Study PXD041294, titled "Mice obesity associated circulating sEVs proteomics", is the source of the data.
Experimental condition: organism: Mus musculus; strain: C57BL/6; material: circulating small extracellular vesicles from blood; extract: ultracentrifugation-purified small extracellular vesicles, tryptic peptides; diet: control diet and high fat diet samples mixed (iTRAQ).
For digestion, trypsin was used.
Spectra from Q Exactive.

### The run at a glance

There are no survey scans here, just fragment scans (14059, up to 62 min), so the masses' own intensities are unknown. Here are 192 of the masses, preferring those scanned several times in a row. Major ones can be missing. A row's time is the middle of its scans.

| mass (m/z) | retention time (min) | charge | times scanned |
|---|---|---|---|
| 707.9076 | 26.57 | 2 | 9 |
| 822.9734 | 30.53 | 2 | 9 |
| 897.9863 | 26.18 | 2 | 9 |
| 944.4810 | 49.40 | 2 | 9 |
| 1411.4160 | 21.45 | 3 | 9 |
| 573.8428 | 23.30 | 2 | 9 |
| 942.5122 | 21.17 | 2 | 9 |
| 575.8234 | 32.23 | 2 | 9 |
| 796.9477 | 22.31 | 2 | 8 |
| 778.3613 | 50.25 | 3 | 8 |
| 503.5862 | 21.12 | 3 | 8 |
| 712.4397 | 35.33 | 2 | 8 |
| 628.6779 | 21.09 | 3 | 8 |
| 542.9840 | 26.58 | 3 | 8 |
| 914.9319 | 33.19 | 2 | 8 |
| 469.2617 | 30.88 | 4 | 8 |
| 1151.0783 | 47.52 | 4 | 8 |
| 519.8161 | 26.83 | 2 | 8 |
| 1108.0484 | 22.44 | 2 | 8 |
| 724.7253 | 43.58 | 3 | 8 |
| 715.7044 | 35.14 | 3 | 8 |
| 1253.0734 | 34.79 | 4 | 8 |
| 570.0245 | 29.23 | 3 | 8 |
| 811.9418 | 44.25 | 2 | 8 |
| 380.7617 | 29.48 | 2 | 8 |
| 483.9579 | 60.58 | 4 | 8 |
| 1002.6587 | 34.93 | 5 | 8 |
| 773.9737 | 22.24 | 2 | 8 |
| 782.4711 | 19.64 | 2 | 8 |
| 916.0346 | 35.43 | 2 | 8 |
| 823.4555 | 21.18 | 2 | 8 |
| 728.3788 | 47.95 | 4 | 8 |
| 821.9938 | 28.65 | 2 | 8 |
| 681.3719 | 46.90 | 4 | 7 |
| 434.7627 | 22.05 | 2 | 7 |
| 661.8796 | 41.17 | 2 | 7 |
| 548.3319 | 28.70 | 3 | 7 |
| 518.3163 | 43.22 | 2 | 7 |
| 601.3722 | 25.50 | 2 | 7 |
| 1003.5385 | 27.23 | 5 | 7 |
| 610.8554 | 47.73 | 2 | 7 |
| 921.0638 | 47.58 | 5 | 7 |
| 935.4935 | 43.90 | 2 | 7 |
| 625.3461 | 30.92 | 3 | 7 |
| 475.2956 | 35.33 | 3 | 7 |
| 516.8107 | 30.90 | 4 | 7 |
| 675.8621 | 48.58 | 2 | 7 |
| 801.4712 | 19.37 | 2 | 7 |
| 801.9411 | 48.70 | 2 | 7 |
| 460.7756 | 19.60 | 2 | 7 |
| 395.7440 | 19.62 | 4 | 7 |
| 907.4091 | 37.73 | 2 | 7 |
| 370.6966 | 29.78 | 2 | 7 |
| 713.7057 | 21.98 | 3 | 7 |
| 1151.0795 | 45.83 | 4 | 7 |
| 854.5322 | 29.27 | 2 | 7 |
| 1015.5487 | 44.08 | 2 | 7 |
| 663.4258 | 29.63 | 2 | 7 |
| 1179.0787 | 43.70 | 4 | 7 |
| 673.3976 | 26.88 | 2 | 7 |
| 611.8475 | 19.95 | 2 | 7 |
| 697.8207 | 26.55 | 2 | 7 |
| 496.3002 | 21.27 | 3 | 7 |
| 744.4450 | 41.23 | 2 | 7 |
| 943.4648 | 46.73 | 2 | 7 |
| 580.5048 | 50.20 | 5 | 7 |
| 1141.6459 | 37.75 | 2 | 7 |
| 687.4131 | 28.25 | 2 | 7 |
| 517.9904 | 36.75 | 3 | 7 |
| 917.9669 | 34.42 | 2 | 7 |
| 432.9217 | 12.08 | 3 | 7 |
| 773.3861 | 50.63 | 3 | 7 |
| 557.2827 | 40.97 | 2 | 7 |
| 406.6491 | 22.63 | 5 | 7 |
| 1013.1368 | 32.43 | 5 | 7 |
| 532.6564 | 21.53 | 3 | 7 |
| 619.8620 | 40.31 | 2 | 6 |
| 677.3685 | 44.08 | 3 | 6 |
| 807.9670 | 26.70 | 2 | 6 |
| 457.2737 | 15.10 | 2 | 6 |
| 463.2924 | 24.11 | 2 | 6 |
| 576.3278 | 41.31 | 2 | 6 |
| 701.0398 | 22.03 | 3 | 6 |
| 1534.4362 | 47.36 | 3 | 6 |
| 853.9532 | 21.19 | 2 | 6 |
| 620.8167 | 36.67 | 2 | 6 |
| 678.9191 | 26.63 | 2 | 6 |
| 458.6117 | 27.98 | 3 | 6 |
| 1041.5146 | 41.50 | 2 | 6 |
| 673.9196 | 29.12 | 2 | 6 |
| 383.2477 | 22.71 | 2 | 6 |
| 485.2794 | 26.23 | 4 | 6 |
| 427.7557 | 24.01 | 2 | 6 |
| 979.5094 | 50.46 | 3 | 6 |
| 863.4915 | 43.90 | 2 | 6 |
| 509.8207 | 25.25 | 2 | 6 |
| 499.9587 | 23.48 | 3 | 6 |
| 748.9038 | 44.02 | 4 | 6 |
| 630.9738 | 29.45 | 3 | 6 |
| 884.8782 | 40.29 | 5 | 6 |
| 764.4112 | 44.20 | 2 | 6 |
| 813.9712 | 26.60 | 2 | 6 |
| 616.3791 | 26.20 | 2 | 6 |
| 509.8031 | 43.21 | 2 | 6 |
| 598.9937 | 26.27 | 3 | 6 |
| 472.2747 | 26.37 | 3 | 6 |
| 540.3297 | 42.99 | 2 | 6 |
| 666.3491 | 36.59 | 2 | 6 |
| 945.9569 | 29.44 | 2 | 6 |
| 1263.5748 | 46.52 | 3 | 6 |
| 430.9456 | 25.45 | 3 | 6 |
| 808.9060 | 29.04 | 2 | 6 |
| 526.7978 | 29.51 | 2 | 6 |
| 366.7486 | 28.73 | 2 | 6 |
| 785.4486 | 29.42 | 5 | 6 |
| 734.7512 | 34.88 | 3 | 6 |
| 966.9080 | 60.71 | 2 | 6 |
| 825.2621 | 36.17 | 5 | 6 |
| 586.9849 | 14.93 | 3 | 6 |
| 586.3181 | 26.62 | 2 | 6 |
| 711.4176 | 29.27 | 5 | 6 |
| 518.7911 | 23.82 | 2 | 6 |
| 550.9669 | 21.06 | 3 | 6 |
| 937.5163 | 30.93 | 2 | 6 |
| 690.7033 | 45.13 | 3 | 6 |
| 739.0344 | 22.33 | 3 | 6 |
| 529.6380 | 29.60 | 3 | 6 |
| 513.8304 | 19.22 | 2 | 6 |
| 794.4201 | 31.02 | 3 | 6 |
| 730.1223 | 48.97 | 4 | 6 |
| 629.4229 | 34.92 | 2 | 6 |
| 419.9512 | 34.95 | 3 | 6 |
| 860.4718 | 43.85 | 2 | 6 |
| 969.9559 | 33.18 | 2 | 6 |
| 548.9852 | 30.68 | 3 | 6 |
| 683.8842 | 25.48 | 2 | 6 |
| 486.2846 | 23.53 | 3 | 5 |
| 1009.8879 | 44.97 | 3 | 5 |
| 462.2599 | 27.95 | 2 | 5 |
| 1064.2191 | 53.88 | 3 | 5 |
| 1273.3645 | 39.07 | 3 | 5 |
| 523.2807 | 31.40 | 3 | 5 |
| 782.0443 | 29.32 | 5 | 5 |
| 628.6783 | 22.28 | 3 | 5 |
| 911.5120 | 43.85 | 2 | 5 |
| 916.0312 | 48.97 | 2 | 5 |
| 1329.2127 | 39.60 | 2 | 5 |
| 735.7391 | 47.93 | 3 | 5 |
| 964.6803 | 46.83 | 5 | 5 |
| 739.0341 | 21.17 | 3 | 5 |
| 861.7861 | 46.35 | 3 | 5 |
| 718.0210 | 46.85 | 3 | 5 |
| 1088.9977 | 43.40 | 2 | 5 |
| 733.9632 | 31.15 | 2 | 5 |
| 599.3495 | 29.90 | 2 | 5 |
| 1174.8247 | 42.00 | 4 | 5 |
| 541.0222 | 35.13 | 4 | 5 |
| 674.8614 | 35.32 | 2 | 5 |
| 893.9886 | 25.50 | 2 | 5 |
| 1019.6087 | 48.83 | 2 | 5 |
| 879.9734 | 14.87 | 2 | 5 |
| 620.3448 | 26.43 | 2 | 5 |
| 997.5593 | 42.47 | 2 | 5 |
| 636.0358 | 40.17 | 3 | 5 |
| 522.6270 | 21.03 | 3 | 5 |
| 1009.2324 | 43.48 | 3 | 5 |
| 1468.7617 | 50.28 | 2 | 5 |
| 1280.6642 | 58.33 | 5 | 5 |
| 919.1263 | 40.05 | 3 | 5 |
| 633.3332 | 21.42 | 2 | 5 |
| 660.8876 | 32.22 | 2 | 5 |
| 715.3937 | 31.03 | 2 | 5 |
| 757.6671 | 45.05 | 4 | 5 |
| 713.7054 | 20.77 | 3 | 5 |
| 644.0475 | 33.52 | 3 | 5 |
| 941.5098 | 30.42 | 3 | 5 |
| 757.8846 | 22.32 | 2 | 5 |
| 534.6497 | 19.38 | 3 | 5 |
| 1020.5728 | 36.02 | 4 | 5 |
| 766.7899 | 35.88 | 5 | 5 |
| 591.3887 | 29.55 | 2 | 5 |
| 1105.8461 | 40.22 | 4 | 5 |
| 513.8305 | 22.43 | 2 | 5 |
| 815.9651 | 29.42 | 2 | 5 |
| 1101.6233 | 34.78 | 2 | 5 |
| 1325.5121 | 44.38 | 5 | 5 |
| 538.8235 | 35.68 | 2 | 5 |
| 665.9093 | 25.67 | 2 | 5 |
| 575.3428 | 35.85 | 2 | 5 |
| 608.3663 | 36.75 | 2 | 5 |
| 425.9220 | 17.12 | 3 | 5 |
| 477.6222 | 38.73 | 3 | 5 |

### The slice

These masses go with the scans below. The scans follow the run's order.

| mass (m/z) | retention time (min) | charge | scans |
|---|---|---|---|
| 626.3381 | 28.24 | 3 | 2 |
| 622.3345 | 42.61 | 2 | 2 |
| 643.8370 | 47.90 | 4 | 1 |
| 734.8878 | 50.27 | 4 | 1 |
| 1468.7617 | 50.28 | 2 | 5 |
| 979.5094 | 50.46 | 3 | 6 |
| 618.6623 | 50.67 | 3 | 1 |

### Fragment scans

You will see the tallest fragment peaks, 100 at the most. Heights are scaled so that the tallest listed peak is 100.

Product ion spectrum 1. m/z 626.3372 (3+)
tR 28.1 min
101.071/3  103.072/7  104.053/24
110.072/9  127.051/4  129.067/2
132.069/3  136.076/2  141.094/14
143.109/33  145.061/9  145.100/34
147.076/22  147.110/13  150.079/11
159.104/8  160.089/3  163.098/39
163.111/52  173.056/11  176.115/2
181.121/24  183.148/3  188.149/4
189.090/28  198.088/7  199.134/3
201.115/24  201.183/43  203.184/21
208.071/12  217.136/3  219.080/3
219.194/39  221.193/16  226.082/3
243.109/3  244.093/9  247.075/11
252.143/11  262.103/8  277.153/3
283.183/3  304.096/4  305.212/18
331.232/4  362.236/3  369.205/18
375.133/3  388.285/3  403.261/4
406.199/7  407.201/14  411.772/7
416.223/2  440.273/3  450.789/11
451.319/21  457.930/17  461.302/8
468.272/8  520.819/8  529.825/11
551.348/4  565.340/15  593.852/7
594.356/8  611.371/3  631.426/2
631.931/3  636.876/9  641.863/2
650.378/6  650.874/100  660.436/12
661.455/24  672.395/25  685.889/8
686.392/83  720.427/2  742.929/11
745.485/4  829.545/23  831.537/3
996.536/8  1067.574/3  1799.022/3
First choice: (itraq8)-YK(itraq8)GTAGNALMDGA
Est. probability: 0.99
Marked peaks: 104.053 imm M, 129.067 y2-H2O, 136.076 imm Y, 147.076 y2, 243.109 AGN internal, 244.093 y3-H2O, 262.103 y3, 304.096 MDG internal, 305.212 tag ion, 375.133 y4-H2O, 440.273 a1, 450.789 b2^2+, 468.272 b1, 520.819 b4-H2O^2+, 529.825 b4^2+, 565.340 b5^2+, 593.852 b6^2+, 594.356 b6^2+ isotope, 641.863 b7-H2O^2+, 650.874 b7^2+, 686.392 b8^2+, 742.929 b9^2+

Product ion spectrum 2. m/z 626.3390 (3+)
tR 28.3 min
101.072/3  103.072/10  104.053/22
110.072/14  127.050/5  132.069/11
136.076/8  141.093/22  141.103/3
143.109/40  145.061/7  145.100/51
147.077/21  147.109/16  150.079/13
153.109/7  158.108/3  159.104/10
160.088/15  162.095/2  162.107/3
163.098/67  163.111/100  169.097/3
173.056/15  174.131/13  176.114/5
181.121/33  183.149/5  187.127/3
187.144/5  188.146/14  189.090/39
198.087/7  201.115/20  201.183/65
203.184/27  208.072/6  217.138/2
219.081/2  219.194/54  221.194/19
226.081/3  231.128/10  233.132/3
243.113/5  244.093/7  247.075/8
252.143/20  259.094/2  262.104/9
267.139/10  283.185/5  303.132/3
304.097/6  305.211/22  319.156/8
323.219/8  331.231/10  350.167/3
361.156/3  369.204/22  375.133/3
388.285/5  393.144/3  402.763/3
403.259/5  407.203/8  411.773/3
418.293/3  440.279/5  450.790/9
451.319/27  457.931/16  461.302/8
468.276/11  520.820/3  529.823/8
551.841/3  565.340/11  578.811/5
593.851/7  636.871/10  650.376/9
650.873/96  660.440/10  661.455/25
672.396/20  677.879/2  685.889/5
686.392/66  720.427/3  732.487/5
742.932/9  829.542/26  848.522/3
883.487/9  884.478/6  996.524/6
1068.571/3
Same precursor as scan 1 and at about the same time. The peaks in common include that scan's b4^2+, b5^2+, b6^2+, b7^2+, b8^2+, b9^2+, y2 and y3.
First choice: (itraq8)-YK(itraq8)GTAGNALMDGA
Est. probability: 0.99
Marked peaks: 104.053 imm M, 136.076 imm Y, 147.077 y2, 244.093 y3-H2O, 262.104 y3, 304.097 MDG internal, 305.211 tag ion, 375.133 y4-H2O, 393.144 y4, 440.279 a1, 450.790 b2^2+, 468.276 b1, 520.820 b4-H2O^2+, 529.823 b4^2+, 565.340 b5^2+, 593.851 b6^2+, 650.873 b7^2+, 677.879 b8-NH3^2+, 686.392 b8^2+, 742.932 b9^2+

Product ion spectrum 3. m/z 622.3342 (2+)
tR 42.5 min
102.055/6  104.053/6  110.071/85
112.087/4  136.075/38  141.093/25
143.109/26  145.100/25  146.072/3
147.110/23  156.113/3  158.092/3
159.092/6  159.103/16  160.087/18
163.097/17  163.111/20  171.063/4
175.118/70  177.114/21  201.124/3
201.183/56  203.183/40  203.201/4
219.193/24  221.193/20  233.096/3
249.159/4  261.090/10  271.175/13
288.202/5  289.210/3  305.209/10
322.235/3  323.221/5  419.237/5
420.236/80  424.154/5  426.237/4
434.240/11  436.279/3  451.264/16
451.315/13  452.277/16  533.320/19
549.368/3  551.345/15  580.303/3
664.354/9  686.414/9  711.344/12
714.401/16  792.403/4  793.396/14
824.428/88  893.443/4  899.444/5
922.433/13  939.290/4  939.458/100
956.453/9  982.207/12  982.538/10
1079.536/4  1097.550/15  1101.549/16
First choice: (itraq8)-N(deam)IMEYLR
Est. probability: 0.99
Marked peaks: 102.055 imm E, 104.053 imm M, 112.087 imm R-NH3, 136.075 imm Y, 158.092 y1-NH3, 175.118 y1, 261.090 ME internal, 271.175 y2-NH3, 288.202 y2, 305.209 tag ion, 420.236 b1, 434.240 y3-NH3, 451.264 y3, 533.320 b2, 580.303 y4, 664.354 b3, 711.344 y5, 793.396 b4, 824.428 y6, 956.453 b5

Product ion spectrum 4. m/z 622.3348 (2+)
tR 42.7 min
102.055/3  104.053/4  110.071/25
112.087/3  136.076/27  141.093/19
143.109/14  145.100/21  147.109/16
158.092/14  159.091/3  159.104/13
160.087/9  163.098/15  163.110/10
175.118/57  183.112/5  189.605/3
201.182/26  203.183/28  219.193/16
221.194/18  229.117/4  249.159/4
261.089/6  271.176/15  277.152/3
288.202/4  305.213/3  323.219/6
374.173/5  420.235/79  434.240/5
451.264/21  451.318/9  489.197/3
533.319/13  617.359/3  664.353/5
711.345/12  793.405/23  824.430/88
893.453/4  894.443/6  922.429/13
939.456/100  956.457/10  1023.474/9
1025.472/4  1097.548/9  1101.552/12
Same precursor as scan 3 and at about the same time. Recurring here: scan 3's b3, b4, b5, y1, y2, y3, y5 and y6.
First choice: (itraq8)-N(deam)IMEYLR
Est. probability: 0.99
Marked peaks: 102.055 imm E, 104.053 imm M, 112.087 imm R-NH3, 136.076 imm Y, 158.092 y1-NH3, 175.118 y1, 249.159 YL-CO internal, 261.089 ME internal, 271.176 y2-NH3, 277.152 YL internal, 288.202 y2, 305.213 tag ion, 374.173 IME internal, 420.235 b1, 434.240 y3-NH3, 451.264 y3, 533.319 b2, 664.353 b3, 711.345 y5, 793.405 b4, 824.430 y6, 939.456 b5-NH3, 956.457 b5

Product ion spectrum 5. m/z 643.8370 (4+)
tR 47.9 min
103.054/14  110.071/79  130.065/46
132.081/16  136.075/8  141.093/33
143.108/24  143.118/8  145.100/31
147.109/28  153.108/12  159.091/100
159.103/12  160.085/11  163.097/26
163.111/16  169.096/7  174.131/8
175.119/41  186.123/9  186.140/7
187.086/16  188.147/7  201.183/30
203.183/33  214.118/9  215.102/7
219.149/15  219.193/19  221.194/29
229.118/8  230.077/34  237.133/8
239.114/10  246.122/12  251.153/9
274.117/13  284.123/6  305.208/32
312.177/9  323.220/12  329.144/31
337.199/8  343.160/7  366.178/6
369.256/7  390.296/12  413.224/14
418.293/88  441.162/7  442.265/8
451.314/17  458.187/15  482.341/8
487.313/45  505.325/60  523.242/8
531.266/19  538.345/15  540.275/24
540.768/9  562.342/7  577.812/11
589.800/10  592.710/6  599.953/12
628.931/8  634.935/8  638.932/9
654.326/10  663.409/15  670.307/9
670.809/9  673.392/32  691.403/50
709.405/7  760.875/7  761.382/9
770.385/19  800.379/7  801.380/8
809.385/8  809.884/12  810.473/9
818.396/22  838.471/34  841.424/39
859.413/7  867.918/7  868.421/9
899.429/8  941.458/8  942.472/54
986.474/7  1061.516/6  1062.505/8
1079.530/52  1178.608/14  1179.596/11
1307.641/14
First choice: (itraq8)-ISWFVN(deam)NVEVHTAQTQTHR
Est. probability: 0.75
Alternative assignments: (itraq8)-ISWFVNN(deam)VEVHTAQTQTHR (0.15); (itraq8)-ISWFVNNVEVHTAQTQTHR via the M+1 peak (0.05)
Marked peaks for the first candidate: 110.071 imm H, 159.091 imm W, 175.119 y1, 186.123 NV-CO internal, 214.118 NV internal, 215.102 VN(deam) internal, 229.118 VE internal, 230.077 N(deam)N internal, 237.133 VH internal, 239.114 HT internal, 246.122 SW-CO internal, 274.117 SW internal, 312.177 y2, 329.144 VN(deam)N internal, 343.160 NVE internal, 366.178 EVH internal, 390.296 a1, 413.224 y3, 418.293 b1, 458.187 N(deam)NVE internal, 487.313 b2-H2O, 505.325 b2, 531.266 y9-H2O^2+, 540.275 y9^2+, 589.800 y10^2+, 654.326 y11^2+, 663.409 a3, 673.392 b3-H2O, 691.403 b3, 760.875 y13^2+, 761.382 y13^2+ isotope, 770.385 y6, 809.385 y14-H2O^2+, 809.884 y14-NH3^2+, 810.473 a4, 818.396 y14^2+, 838.471 b4, 841.424 y7, 859.413 y15-NH3^2+, 867.918 y15^2+, 868.421 y15^2+ isotope, 941.458 y16^2+, 942.472 y8, 1061.516 y9-H2O, 1062.505 y9-NH3, 1079.530 y9, 1178.608 y10, 1307.641 y11

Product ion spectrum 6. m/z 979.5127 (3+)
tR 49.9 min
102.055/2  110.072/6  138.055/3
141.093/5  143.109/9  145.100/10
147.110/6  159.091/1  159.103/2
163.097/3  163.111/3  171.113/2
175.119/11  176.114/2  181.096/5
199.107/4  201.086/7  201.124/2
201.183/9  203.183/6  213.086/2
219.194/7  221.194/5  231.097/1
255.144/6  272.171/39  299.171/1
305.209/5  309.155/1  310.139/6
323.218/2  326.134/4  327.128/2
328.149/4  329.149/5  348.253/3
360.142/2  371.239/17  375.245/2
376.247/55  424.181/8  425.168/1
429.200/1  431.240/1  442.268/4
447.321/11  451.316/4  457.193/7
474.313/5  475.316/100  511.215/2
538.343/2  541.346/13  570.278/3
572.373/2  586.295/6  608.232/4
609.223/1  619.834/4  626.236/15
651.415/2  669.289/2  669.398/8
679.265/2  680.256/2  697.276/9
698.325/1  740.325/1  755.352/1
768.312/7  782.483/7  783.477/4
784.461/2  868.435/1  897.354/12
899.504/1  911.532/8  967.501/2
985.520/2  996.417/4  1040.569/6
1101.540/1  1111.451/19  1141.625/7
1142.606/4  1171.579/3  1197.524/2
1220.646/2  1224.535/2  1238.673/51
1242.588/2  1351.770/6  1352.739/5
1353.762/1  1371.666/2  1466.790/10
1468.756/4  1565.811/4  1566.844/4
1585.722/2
First choice: (itraq8)-AVPPNN(deam)SN(deam)AAEVDLPTEELQGLVPR
Est. probability: 0.60
Alternative assignments: (itraq8)-AVPPN(deam)NSN(deam)AAEVDLPTEELQGLVPR (0.30)
These differ only in where the modification sits.
Marked peaks for the first candidate: 102.055 imm E, 171.113 GL internal, 175.119 y1, 181.096 PT-H2O internal, 199.107 PT internal, 201.086 AE internal, 213.086 TE-H2O internal, 231.097 TE internal, 255.144 y2-NH3, 272.171 y2, 299.171 LQG internal, 305.209 tag ion, 309.155 PPN internal, 310.139 PTE-H2O internal, 327.128 PNN(deam) internal, 328.149 PTE internal, 348.253 a1, 360.142 TEE internal, 371.239 y3, 376.247 b1, 424.181 PPNN(deam) internal, 447.321 a2, 457.193 PTEE internal, 475.316 b2, 511.215 PPNN(deam)S internal, 541.346 y5, 570.278 PTEEL internal, 572.373 b3, 619.834 y11^2+, 626.236 PPNN(deam)SN(deam) internal, 651.415 b4-H2O, 669.398 y6, 782.483 y7, 783.477 b5, 911.532 y8, 967.501 b7-H2O, 985.520 b7, 1040.569 y9, 1141.625 y10, 1171.579 b9, 1220.646 y11-H2O, 1238.673 y11, 1351.770 y12, 1371.666 b11, 1466.790 y13, 1468.756 parent^2+

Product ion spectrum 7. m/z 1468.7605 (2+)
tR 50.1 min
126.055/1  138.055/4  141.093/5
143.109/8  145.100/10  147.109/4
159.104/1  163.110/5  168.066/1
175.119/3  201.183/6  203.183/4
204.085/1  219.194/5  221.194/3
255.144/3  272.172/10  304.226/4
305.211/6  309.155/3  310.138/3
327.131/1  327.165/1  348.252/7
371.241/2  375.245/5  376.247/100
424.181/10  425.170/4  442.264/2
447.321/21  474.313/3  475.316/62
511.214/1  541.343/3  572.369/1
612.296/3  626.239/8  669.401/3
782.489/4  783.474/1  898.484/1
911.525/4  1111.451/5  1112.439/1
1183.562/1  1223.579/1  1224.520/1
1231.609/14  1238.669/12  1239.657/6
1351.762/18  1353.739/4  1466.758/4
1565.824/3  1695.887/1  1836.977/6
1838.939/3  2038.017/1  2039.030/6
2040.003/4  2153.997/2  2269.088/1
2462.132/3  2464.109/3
First choice: (itraq8)-AVPPNN(deam)SN(deam)AAEVDLPTEELQGLVPR
Est. probability: 0.90
Marked peaks: 175.119 y1, 255.144 y2-NH3, 272.172 y2, 305.211 tag ion, 309.155 PPN internal, 327.131 PNN(deam) internal, 348.252 a1, 371.241 y3, 376.247 b1, 424.181 PPNN(deam) internal, 447.321 a2, 475.316 b2, 511.214 PPNN(deam)S internal, 541.343 y5, 572.369 b3, 626.239 PPNN(deam)SN(deam) internal, 669.401 y6, 782.489 y7, 783.474 b5, 898.484 b6, 911.525 y8, 1231.609 y23^2+, 1238.669 y11, 1351.762 y12, 1466.758 y13, 1565.824 y14, 1836.977 y17, 2039.030 y19

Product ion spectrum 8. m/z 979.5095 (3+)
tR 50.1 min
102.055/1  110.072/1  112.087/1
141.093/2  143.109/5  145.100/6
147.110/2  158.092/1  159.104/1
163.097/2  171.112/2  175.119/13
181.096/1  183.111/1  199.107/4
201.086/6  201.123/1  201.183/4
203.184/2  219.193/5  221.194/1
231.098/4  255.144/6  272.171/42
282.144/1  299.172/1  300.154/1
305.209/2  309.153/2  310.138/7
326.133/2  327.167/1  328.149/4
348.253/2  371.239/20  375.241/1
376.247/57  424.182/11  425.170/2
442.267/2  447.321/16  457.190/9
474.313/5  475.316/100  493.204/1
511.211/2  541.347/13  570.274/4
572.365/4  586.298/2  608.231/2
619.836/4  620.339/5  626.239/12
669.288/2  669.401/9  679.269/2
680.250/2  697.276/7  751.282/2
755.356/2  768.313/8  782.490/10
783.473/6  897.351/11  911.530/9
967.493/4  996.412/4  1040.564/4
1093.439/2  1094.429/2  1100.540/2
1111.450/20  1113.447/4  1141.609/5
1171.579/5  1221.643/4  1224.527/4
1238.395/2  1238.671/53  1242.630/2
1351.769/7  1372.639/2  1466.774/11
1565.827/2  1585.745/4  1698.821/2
Same neutral mass as scan 7, in a different charge state and at about the same time. Recurring here: that scan's y5, y6, y7, y8, y11, y12, y13 and y14.
First choice: (itraq8)-AVPPNN(deam)SN(deam)AAEVDLPTEELQGLVPR
Est. probability: 0.75
Alternative assignments: (itraq8)-AVPPN(deam)NSN(deam)AAEVDLPTEELQGLVPR (0.10); (itraq8)-AVPPN(deam)N(deam)SNAAEVDLPTEELQGLVPR (0.10)
These differ only in where the modification sits.
Marked peaks for the first candidate: 102.055 imm E, 112.087 imm R-NH3, 158.092 y1-NH3, 171.112 GL internal, 175.119 y1, 181.096 PT-H2O internal, 199.107 PT internal, 201.086 AE internal, 231.098 TE internal, 255.144 y2-NH3, 272.171 y2, 282.144 AEV-H2O internal, 299.172 LQG internal, 300.154 AEV internal, 305.209 tag ion, 309.153 PPN internal, 310.138 PTE-H2O internal, 328.149 PTE internal, 348.253 a1, 371.239 y3, 376.247 b1, 424.182 PPNN(deam) internal, 447.321 a2, 457.190 PTEE internal, 475.316 b2, 511.211 PPNN(deam)S internal, 541.347 y5, 570.274 PTEEL internal, 572.365 b3, 619.836 y11^2+, 620.339 y11^2+ isotope, 626.239 PPNN(deam)SN(deam) internal, 669.401 y6, 782.490 y7, 783.473 b5, 911.530 y8, 967.493 y18-H2O^2+, 1040.564 y9, 1100.540 b8, 1141.609 y10, 1171.579 b9, 1221.643 y11-NH3, 1238.671 y11, 1242.630 b10, 1351.769 y12, 1466.774 y13, 1565.827 y14, 1585.745 b13, 1698.821 b14

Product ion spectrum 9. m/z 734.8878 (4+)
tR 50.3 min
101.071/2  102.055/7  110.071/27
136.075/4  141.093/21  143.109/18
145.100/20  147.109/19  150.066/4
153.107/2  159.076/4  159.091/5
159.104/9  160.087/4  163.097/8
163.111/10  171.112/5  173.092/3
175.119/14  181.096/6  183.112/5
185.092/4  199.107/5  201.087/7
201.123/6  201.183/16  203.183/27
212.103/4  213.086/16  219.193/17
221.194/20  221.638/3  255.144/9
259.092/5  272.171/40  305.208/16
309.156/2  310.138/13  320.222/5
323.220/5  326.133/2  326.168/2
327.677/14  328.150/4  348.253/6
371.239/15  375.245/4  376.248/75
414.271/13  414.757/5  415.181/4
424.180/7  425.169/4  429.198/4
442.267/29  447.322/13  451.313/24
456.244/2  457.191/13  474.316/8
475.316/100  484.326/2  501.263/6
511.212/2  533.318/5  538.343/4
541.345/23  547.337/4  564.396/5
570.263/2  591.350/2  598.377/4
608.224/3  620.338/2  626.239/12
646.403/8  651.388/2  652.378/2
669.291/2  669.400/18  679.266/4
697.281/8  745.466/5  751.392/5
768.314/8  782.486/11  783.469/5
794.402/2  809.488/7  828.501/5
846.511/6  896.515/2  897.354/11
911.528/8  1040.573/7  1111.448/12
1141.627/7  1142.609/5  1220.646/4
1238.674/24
First choice: (itraq8)-AVPPNNSN(deam)AAEVDLPTEELQGLVPR via the M+1 peak
Est. probability: 0.50
Alternative assignments: (itraq8)-AVPPNN(deam)SNAAEVDLPTEELQGLVPR via the M+1 peak (0.30); (itraq8)-AVPPNNSNAAEVDLPTEELQGLVPR via the M+2 peak (0.05)
A deamidated peptide is hard to tell from a heavier isotope of the unmodified one.
Marked peaks for the first candidate: 101.071 imm Q, 102.055 imm E, 175.119 y1, 255.144 y2-NH3, 272.171 y2, 309.156 PPN internal, 310.138 PTE-H2O internal, 326.168 DLP internal, 328.150 PTE internal, 348.253 a1, 371.239 y3, 376.248 b1, 415.181 AEVD internal, 447.322 a2, 457.191 PTEE internal, 475.316 b2, 484.326 y4, 541.345 y5, 652.378 y6-NH3, 669.400 y6, 782.486 y7, 783.469 b5, 911.528 y8, 1040.573 y9, 1141.627 y10, 1220.646 y11-H2O, 1238.674 y11

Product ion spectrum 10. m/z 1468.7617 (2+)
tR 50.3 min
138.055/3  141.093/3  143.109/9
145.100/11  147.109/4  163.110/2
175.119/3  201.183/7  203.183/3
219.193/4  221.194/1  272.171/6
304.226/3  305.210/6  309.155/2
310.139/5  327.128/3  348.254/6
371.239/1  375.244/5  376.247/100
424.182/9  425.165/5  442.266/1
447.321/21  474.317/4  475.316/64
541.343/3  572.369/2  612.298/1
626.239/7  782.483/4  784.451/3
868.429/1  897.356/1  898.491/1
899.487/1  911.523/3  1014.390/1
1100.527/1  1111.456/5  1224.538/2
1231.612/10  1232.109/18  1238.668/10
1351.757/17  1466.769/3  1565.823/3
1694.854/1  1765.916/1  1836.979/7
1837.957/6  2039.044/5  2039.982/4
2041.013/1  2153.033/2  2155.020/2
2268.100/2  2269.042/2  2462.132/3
Same precursor as scan 7 and at about the same time. A modification may sit on another residue here, which would move the fragments between the two sites. The peaks in common include that scan's y8, y11, y12, y13, y14, y17, y19 and y23^2+.
First choice: (itraq8)-AVPPN(deam)NSN(deam)AAEVDLPTEELQGLVPR
Est. probability: 0.80
Alternative assignments: (itraq8)-AVPPNN(deam)SN(deam)AAEVDLPTEELQGLVPR (0.05); (itraq8)-AVPPN(deam)N(deam)SNAAEVDLPTEELQGLVPR (0.05)
These differ only in where the modification sits.
Marked peaks for the first candidate: 175.119 y1, 272.171 y2, 305.210 tag ion, 310.139 PPN(deam) internal, 327.128 PN(deam)N internal, 348.254 a1, 371.239 y3, 376.247 b1, 424.182 PPN(deam)N internal, 447.321 a2, 475.316 b2, 541.343 y5, 572.369 b3, 626.239 PPN(deam)NSN(deam) internal, 782.483 y7, 784.451 b5, 898.491 b6, 899.487 b6 isotope, 911.523 y8, 1231.612 y23^2+, 1232.109 y23^2+ isotope, 1238.668 y11, 1351.757 y12, 1466.769 y13, 1565.823 y14, 1765.916 y16, 1836.979 y17, 2039.044 y19, 2153.033 y20, 2155.020 b18, 2268.100 b19

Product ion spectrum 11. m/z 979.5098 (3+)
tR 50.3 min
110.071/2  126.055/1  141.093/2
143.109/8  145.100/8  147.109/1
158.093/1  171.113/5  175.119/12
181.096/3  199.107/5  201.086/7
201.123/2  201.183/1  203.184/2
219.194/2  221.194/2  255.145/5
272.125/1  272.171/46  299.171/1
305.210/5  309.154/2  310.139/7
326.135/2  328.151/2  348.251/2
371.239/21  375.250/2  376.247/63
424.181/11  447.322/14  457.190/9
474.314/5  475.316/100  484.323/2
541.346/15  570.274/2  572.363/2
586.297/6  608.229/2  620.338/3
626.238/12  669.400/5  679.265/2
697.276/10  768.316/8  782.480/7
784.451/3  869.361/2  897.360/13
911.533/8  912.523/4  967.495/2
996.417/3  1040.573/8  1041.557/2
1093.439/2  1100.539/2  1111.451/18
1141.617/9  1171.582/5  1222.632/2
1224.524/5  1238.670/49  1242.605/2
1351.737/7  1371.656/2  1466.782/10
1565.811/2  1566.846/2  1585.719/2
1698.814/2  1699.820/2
The same neutral mass as scan 7, at another charge and at about the same time. A modification may sit on another residue here, which would move the fragments between the two sites. The peaks in common include scan 7's y3, y5, y6, y7, y8, y11, y12 and y13.
First choice: (itraq8)-AVPPN(deam)NSN(deam)AAEVDLPTEELQGLVPR
Est. probability: 0.65
Alternative assignments: (itraq8)-AVPPN(deam)N(deam)SNAAEVDLPTEELQGLVPR (0.25); (itraq8)-AVPPNN(deam)SN(deam)AAEVDLPTEELQGLVPR (0.05)
These differ only in where the modification sits.
Marked peaks for the first candidate: 158.093 y1-NH3, 171.113 GL internal, 175.119 y1, 181.096 PT-H2O internal, 199.107 PT internal, 201.086 AE internal, 255.145 y2-NH3, 272.125 AAE internal, 272.171 y2, 299.171 LQG internal, 305.210 tag ion, 310.139 PPN(deam) internal, 328.151 PTE internal, 348.251 a1, 371.239 y3, 376.247 b1, 424.181 PPN(deam)N internal, 447.322 a2, 457.190 PTEE internal, 475.316 b2, 484.323 y4, 541.346 y5, 570.274 PTEEL internal, 572.363 b3, 626.238 PPN(deam)NSN(deam) internal, 669.400 y6, 782.480 y7, 784.451 b5, 911.533 y8, 967.495 y18-H2O^2+, 1040.573 y9, 1100.539 b8, 1141.617 y10, 1171.582 b9, 1238.670 y11, 1242.605 b10, 1351.737 y12, 1371.656 b11, 1466.782 y13

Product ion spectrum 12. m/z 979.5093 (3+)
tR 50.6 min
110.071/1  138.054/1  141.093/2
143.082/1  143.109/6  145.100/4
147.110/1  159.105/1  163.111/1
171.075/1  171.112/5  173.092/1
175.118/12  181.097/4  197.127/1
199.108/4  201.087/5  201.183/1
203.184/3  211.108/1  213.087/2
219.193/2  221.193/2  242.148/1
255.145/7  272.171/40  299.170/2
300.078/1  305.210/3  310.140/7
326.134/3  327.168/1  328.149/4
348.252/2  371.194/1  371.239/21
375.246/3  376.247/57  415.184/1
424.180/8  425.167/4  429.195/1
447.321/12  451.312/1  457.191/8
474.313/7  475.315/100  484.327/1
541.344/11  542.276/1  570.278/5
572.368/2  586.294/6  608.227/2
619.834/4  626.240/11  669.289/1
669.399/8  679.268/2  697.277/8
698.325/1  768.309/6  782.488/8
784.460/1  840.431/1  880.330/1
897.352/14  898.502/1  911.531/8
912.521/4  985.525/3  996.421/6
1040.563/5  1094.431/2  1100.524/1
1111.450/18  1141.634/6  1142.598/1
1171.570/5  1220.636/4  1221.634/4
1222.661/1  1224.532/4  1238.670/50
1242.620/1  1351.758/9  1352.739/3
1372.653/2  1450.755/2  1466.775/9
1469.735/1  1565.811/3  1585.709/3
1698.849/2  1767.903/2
The same neutral mass as scan 7, in a different charge state and at about the same time. A modification may sit on another residue here, which would move the fragments between the two sites. The peaks in common include that scan's y3, y5, y6, y7, y8, y11, y12 and y13.
First choice: (itraq8)-AVPPN(deam)NSN(deam)AAEVDLPTEELQGLVPR
Est. probability: 0.75
Alternative assignments: (itraq8)-AVPPNN(deam)SN(deam)AAEVDLPTEELQGLVPR (0.20)
These differ only in where the modification sits.
Marked peaks for the first candidate: 143.082 AA internal, 171.112 GL internal, 173.092 AE-CO internal, 175.118 y1, 181.097 PT-H2O internal, 197.127 VP internal, 199.108 PT internal, 201.087 AE internal, 213.087 PN(deam) internal, 242.148 LQ internal, 255.145 y2-NH3, 272.171 y2, 299.170 LQG internal, 305.210 tag ion, 310.140 PPN(deam) internal, 328.149 PTE internal, 348.252 a1, 371.194 ELQ internal, 371.239 y3, 376.247 b1, 415.184 AEVD internal, 424.180 PPN(deam)N internal, 447.321 a2, 457.191 PTEE internal, 475.315 b2, 484.327 y4, 541.344 y5, 570.278 PTEEL internal, 572.368 b3, 619.834 y11^2+, 626.240 PPN(deam)NSN(deam) internal, 669.399 y6, 782.488 y7, 784.460 b5, 898.502 b6, 911.531 y8, 985.525 b7, 1040.563 y9, 1141.634 y10, 1171.570 b9, 1221.634 y11-NH3, 1238.670 y11, 1242.620 b10, 1351.758 y12, 1466.775 y13, 1698.849 b14

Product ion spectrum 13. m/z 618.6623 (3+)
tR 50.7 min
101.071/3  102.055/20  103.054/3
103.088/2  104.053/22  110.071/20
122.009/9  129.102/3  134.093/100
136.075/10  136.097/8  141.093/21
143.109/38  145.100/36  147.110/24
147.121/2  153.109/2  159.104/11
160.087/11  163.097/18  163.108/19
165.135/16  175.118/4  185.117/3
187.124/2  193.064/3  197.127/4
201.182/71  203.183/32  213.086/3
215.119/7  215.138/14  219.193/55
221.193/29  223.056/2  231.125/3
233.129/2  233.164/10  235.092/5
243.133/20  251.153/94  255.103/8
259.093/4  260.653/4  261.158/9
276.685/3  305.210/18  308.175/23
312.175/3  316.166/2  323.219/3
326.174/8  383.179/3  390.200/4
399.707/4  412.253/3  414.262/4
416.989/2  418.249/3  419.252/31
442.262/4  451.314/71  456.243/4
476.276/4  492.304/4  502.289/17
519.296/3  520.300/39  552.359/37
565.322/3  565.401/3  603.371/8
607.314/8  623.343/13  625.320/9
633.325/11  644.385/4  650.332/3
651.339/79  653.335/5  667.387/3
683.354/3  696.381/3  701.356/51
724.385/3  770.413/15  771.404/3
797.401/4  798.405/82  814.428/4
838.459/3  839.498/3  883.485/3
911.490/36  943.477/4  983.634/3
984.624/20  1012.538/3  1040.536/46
First choice: [+304.2054]-NTMFLEIC[+45.9877]TK[+304.2054]
Est. probability: 0.90
Marked peaks: 102.055 imm E, 104.053 imm M, 276.685 y2^2+, 305.210 tag ion, 390.200 FLE internal, 419.252 b1, 451.314 y1, 492.304 a2, 502.289 b2-H2O, 520.300 b2, 552.359 y2, 623.343 a3, 633.325 b3-H2O, 651.339 b3, 683.354 y3-H2O, 701.356 y3, 770.413 a4, 798.405 b4, 911.490 b5, 943.477 y5, 1012.538 a6, 1040.536 b6

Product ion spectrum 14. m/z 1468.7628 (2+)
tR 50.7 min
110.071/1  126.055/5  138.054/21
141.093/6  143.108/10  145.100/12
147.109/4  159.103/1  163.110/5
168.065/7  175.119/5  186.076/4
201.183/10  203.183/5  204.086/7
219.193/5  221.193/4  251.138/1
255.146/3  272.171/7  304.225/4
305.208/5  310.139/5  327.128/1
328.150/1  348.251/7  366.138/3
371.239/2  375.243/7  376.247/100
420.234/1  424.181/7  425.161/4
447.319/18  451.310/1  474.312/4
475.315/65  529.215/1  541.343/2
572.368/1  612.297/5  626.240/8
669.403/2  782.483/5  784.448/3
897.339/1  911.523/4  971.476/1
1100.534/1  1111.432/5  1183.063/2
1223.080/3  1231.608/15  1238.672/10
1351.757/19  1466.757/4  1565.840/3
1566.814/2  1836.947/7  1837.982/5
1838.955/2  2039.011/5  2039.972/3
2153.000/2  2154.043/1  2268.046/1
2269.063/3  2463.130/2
The same precursor as scan 7. A modification may sit on another residue here, which would move the fragments between the two sites. The peaks in common include that scan's y8, y11, y12, y13, y14, y17, y19 and y23^2+.
First choice: (itraq8)-AVPPN(deam)NSN(deam)AAEVDLPTEELQGLVPR
Est. probability: 0.60
Alternative assignments: (itraq8)-AVPPNN(deam)SN(deam)AAEVDLPTEELQGLVPR (0.30)
These differ only in where the modification sits.
Marked peaks for the first candidate: 175.119 y1, 255.146 y2-NH3, 272.171 y2, 310.139 PPN(deam) internal, 327.128 PN(deam)N internal, 328.150 PTE internal, 348.251 a1, 371.239 y3, 376.247 b1, 424.181 PPN(deam)N internal, 447.319 a2, 475.315 b2, 541.343 y5, 572.368 b3, 626.240 PPN(deam)NSN(deam) internal, 669.403 y6, 782.483 y7, 784.448 b5, 911.523 y8, 1100.534 b8, 1183.063 y22^2+, 1223.080 y23-NH3^2+, 1231.608 y23^2+, 1238.672 y11, 1351.757 y12, 1466.757 y13, 1565.840 y14, 1836.947 y17, 2039.011 y19, 2268.046 y21, 2269.063 y21 isotope

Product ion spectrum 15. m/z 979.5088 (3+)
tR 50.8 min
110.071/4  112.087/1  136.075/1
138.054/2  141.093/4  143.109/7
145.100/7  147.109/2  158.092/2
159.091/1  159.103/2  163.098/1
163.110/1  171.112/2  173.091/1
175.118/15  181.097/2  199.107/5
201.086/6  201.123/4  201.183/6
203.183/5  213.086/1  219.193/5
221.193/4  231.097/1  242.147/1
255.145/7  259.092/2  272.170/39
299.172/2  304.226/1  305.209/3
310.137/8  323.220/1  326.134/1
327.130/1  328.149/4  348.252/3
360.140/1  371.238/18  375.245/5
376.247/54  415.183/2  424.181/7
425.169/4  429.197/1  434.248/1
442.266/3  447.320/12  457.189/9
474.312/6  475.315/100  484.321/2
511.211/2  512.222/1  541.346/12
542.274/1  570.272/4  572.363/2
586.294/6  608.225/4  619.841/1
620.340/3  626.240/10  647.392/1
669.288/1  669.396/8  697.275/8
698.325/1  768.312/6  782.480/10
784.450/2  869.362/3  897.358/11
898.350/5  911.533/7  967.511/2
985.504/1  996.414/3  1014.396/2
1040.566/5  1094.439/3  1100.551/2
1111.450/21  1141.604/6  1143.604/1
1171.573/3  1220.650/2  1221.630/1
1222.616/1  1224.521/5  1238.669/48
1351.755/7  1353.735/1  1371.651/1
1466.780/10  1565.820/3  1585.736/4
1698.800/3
The same neutral mass as scan 7, at another charge. A modification may sit on another residue here, which would move the fragments between the two sites. Recurring here: scan 7's y5, y6, y7, y8, y11, y12, y13 and y14.
First choice: (itraq8)-AVPPN(deam)NSN(deam)AAEVDLPTEELQGLVPR
Est. probability: 0.90
Alternative assignments: (itraq8)-AVPPNN(deam)SN(deam)AAEVDLPTEELQGLVPR (0.10)
These differ only in where the modification sits.
Marked peaks for the first candidate: 112.087 imm R-NH3, 158.092 y1-NH3, 171.112 GL internal, 173.091 AE-CO internal, 175.118 y1, 181.097 PT-H2O internal, 199.107 PT internal, 201.086 AE internal, 213.086 PN(deam) internal, 231.097 TE internal, 242.147 LQ internal, 255.145 y2-NH3, 259.092 EE internal, 272.170 y2, 299.172 LQG internal, 305.209 tag ion, 310.137 PPN(deam) internal, 327.130 PN(deam)N internal, 328.149 PTE internal, 348.252 a1, 360.140 TEE internal, 371.238 y3, 376.247 b1, 415.183 AEVD internal, 424.181 PPN(deam)N internal, 447.320 a2, 457.189 PTEE internal, 475.315 b2, 484.321 y4, 511.211 PPN(deam)NS internal, 541.346 y5, 570.272 PTEEL internal, 572.363 b3, 619.841 y11^2+, 626.240 PPN(deam)NSN(deam) internal, 669.396 y6, 782.480 y7, 784.450 b5, 911.533 y8, 967.511 b7-H2O, 985.504 b7, 1040.566 y9, 1100.551 b8, 1141.604 y10, 1171.573 b9, 1220.650 y11-H2O, 1221.630 y11-NH3, 1222.616 y23-H2O^2+, 1238.669 y11, 1351.755 y12, 1371.651 b11, 1466.780 y13, 1565.820 y14, 1585.736 b13

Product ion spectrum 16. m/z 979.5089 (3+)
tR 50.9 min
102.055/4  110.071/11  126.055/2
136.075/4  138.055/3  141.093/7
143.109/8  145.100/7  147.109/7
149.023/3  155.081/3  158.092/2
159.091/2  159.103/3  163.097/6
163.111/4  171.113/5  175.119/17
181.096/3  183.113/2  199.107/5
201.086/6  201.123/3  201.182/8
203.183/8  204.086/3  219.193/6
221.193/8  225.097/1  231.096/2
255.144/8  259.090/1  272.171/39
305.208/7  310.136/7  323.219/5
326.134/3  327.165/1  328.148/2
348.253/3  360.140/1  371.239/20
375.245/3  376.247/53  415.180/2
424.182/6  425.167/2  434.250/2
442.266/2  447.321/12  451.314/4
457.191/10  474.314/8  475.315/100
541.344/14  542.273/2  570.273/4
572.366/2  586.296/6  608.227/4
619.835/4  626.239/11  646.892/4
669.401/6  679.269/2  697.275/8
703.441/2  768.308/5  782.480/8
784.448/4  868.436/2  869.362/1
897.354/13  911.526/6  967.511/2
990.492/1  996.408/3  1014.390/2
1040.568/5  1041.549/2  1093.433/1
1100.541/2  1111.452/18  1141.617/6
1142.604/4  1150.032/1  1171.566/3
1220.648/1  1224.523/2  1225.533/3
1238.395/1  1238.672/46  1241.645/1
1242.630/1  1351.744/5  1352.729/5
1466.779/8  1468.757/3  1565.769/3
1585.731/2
Same precursor as scan 15 and at about the same time. Shared peaks include that scan's y7, y8, y9, y10, y11, y11^2+, y12 and y13.
First choice: (itraq8)-AVPPN(deam)NSN(deam)AAEVDLPTEELQGLVPR
Est. probability: 0.80
Alternative assignments: (itraq8)-AVPPN(deam)N(deam)SNAAEVDLPTEELQGLVPR (0.05); (itraq8)-AVPPNN(deam)SN(deam)AAEVDLPTEELQGLVPR (0.05)
These differ only in where the modification sits.
Marked peaks for the first candidate: 102.055 imm E, 158.092 y1-NH3, 171.113 GL internal, 175.119 y1, 181.096 PT-H2O internal, 199.107 PT internal, 201.086 AE internal, 231.096 TE internal, 255.144 y2-NH3, 259.090 EE internal, 272.171 y2, 310.136 PPN(deam) internal, 328.148 PTE internal, 348.253 a1, 360.140 TEE internal, 371.239 y3, 376.247 b1, 415.180 AEVD internal, 424.182 PPN(deam)N internal, 447.321 a2, 457.191 PTEE internal, 475.315 b2, 541.344 y5, 570.273 PTEEL internal, 572.366 b3, 619.835 y11^2+, 626.239 PPN(deam)NSN(deam) internal, 669.401 y6, 782.480 y7, 784.448 b5, 911.526 y8, 967.511 b7-H2O, 1040.568 y9, 1100.541 b8, 1141.617 y10, 1220.648 y11-H2O, 1238.672 y11, 1242.630 b10, 1351.744 y12, 1466.779 y13, 1468.757 parent^2+

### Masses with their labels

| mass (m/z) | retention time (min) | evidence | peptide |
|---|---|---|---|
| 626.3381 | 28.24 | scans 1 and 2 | (itraq8)-YK(itraq8)GTAGNALMDGA |
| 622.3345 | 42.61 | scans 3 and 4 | (itraq8)-N(deam)IMEYLR |
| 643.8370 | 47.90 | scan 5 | (itraq8)-ISWFVN(deam)NVEVHTAQTQTHR (modification uncertain) |
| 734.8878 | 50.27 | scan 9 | (itraq8)-AVPPNNSN(deam)AAEVDLPTEELQGLVPR via the M+1 peak (uncertain) |
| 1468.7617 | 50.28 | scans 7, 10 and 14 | (itraq8)-AVPPNN(deam)SN(deam)AAEVDLPTEELQGLVPR |
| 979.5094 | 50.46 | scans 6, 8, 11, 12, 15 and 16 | (itraq8)-AVPPN(deam)NSN(deam)AAEVDLPTEELQGLVPR (site uncertain) |
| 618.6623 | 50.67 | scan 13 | [+304.2054]-NTMFLEIC[+45.9877]TK[+304.2054] |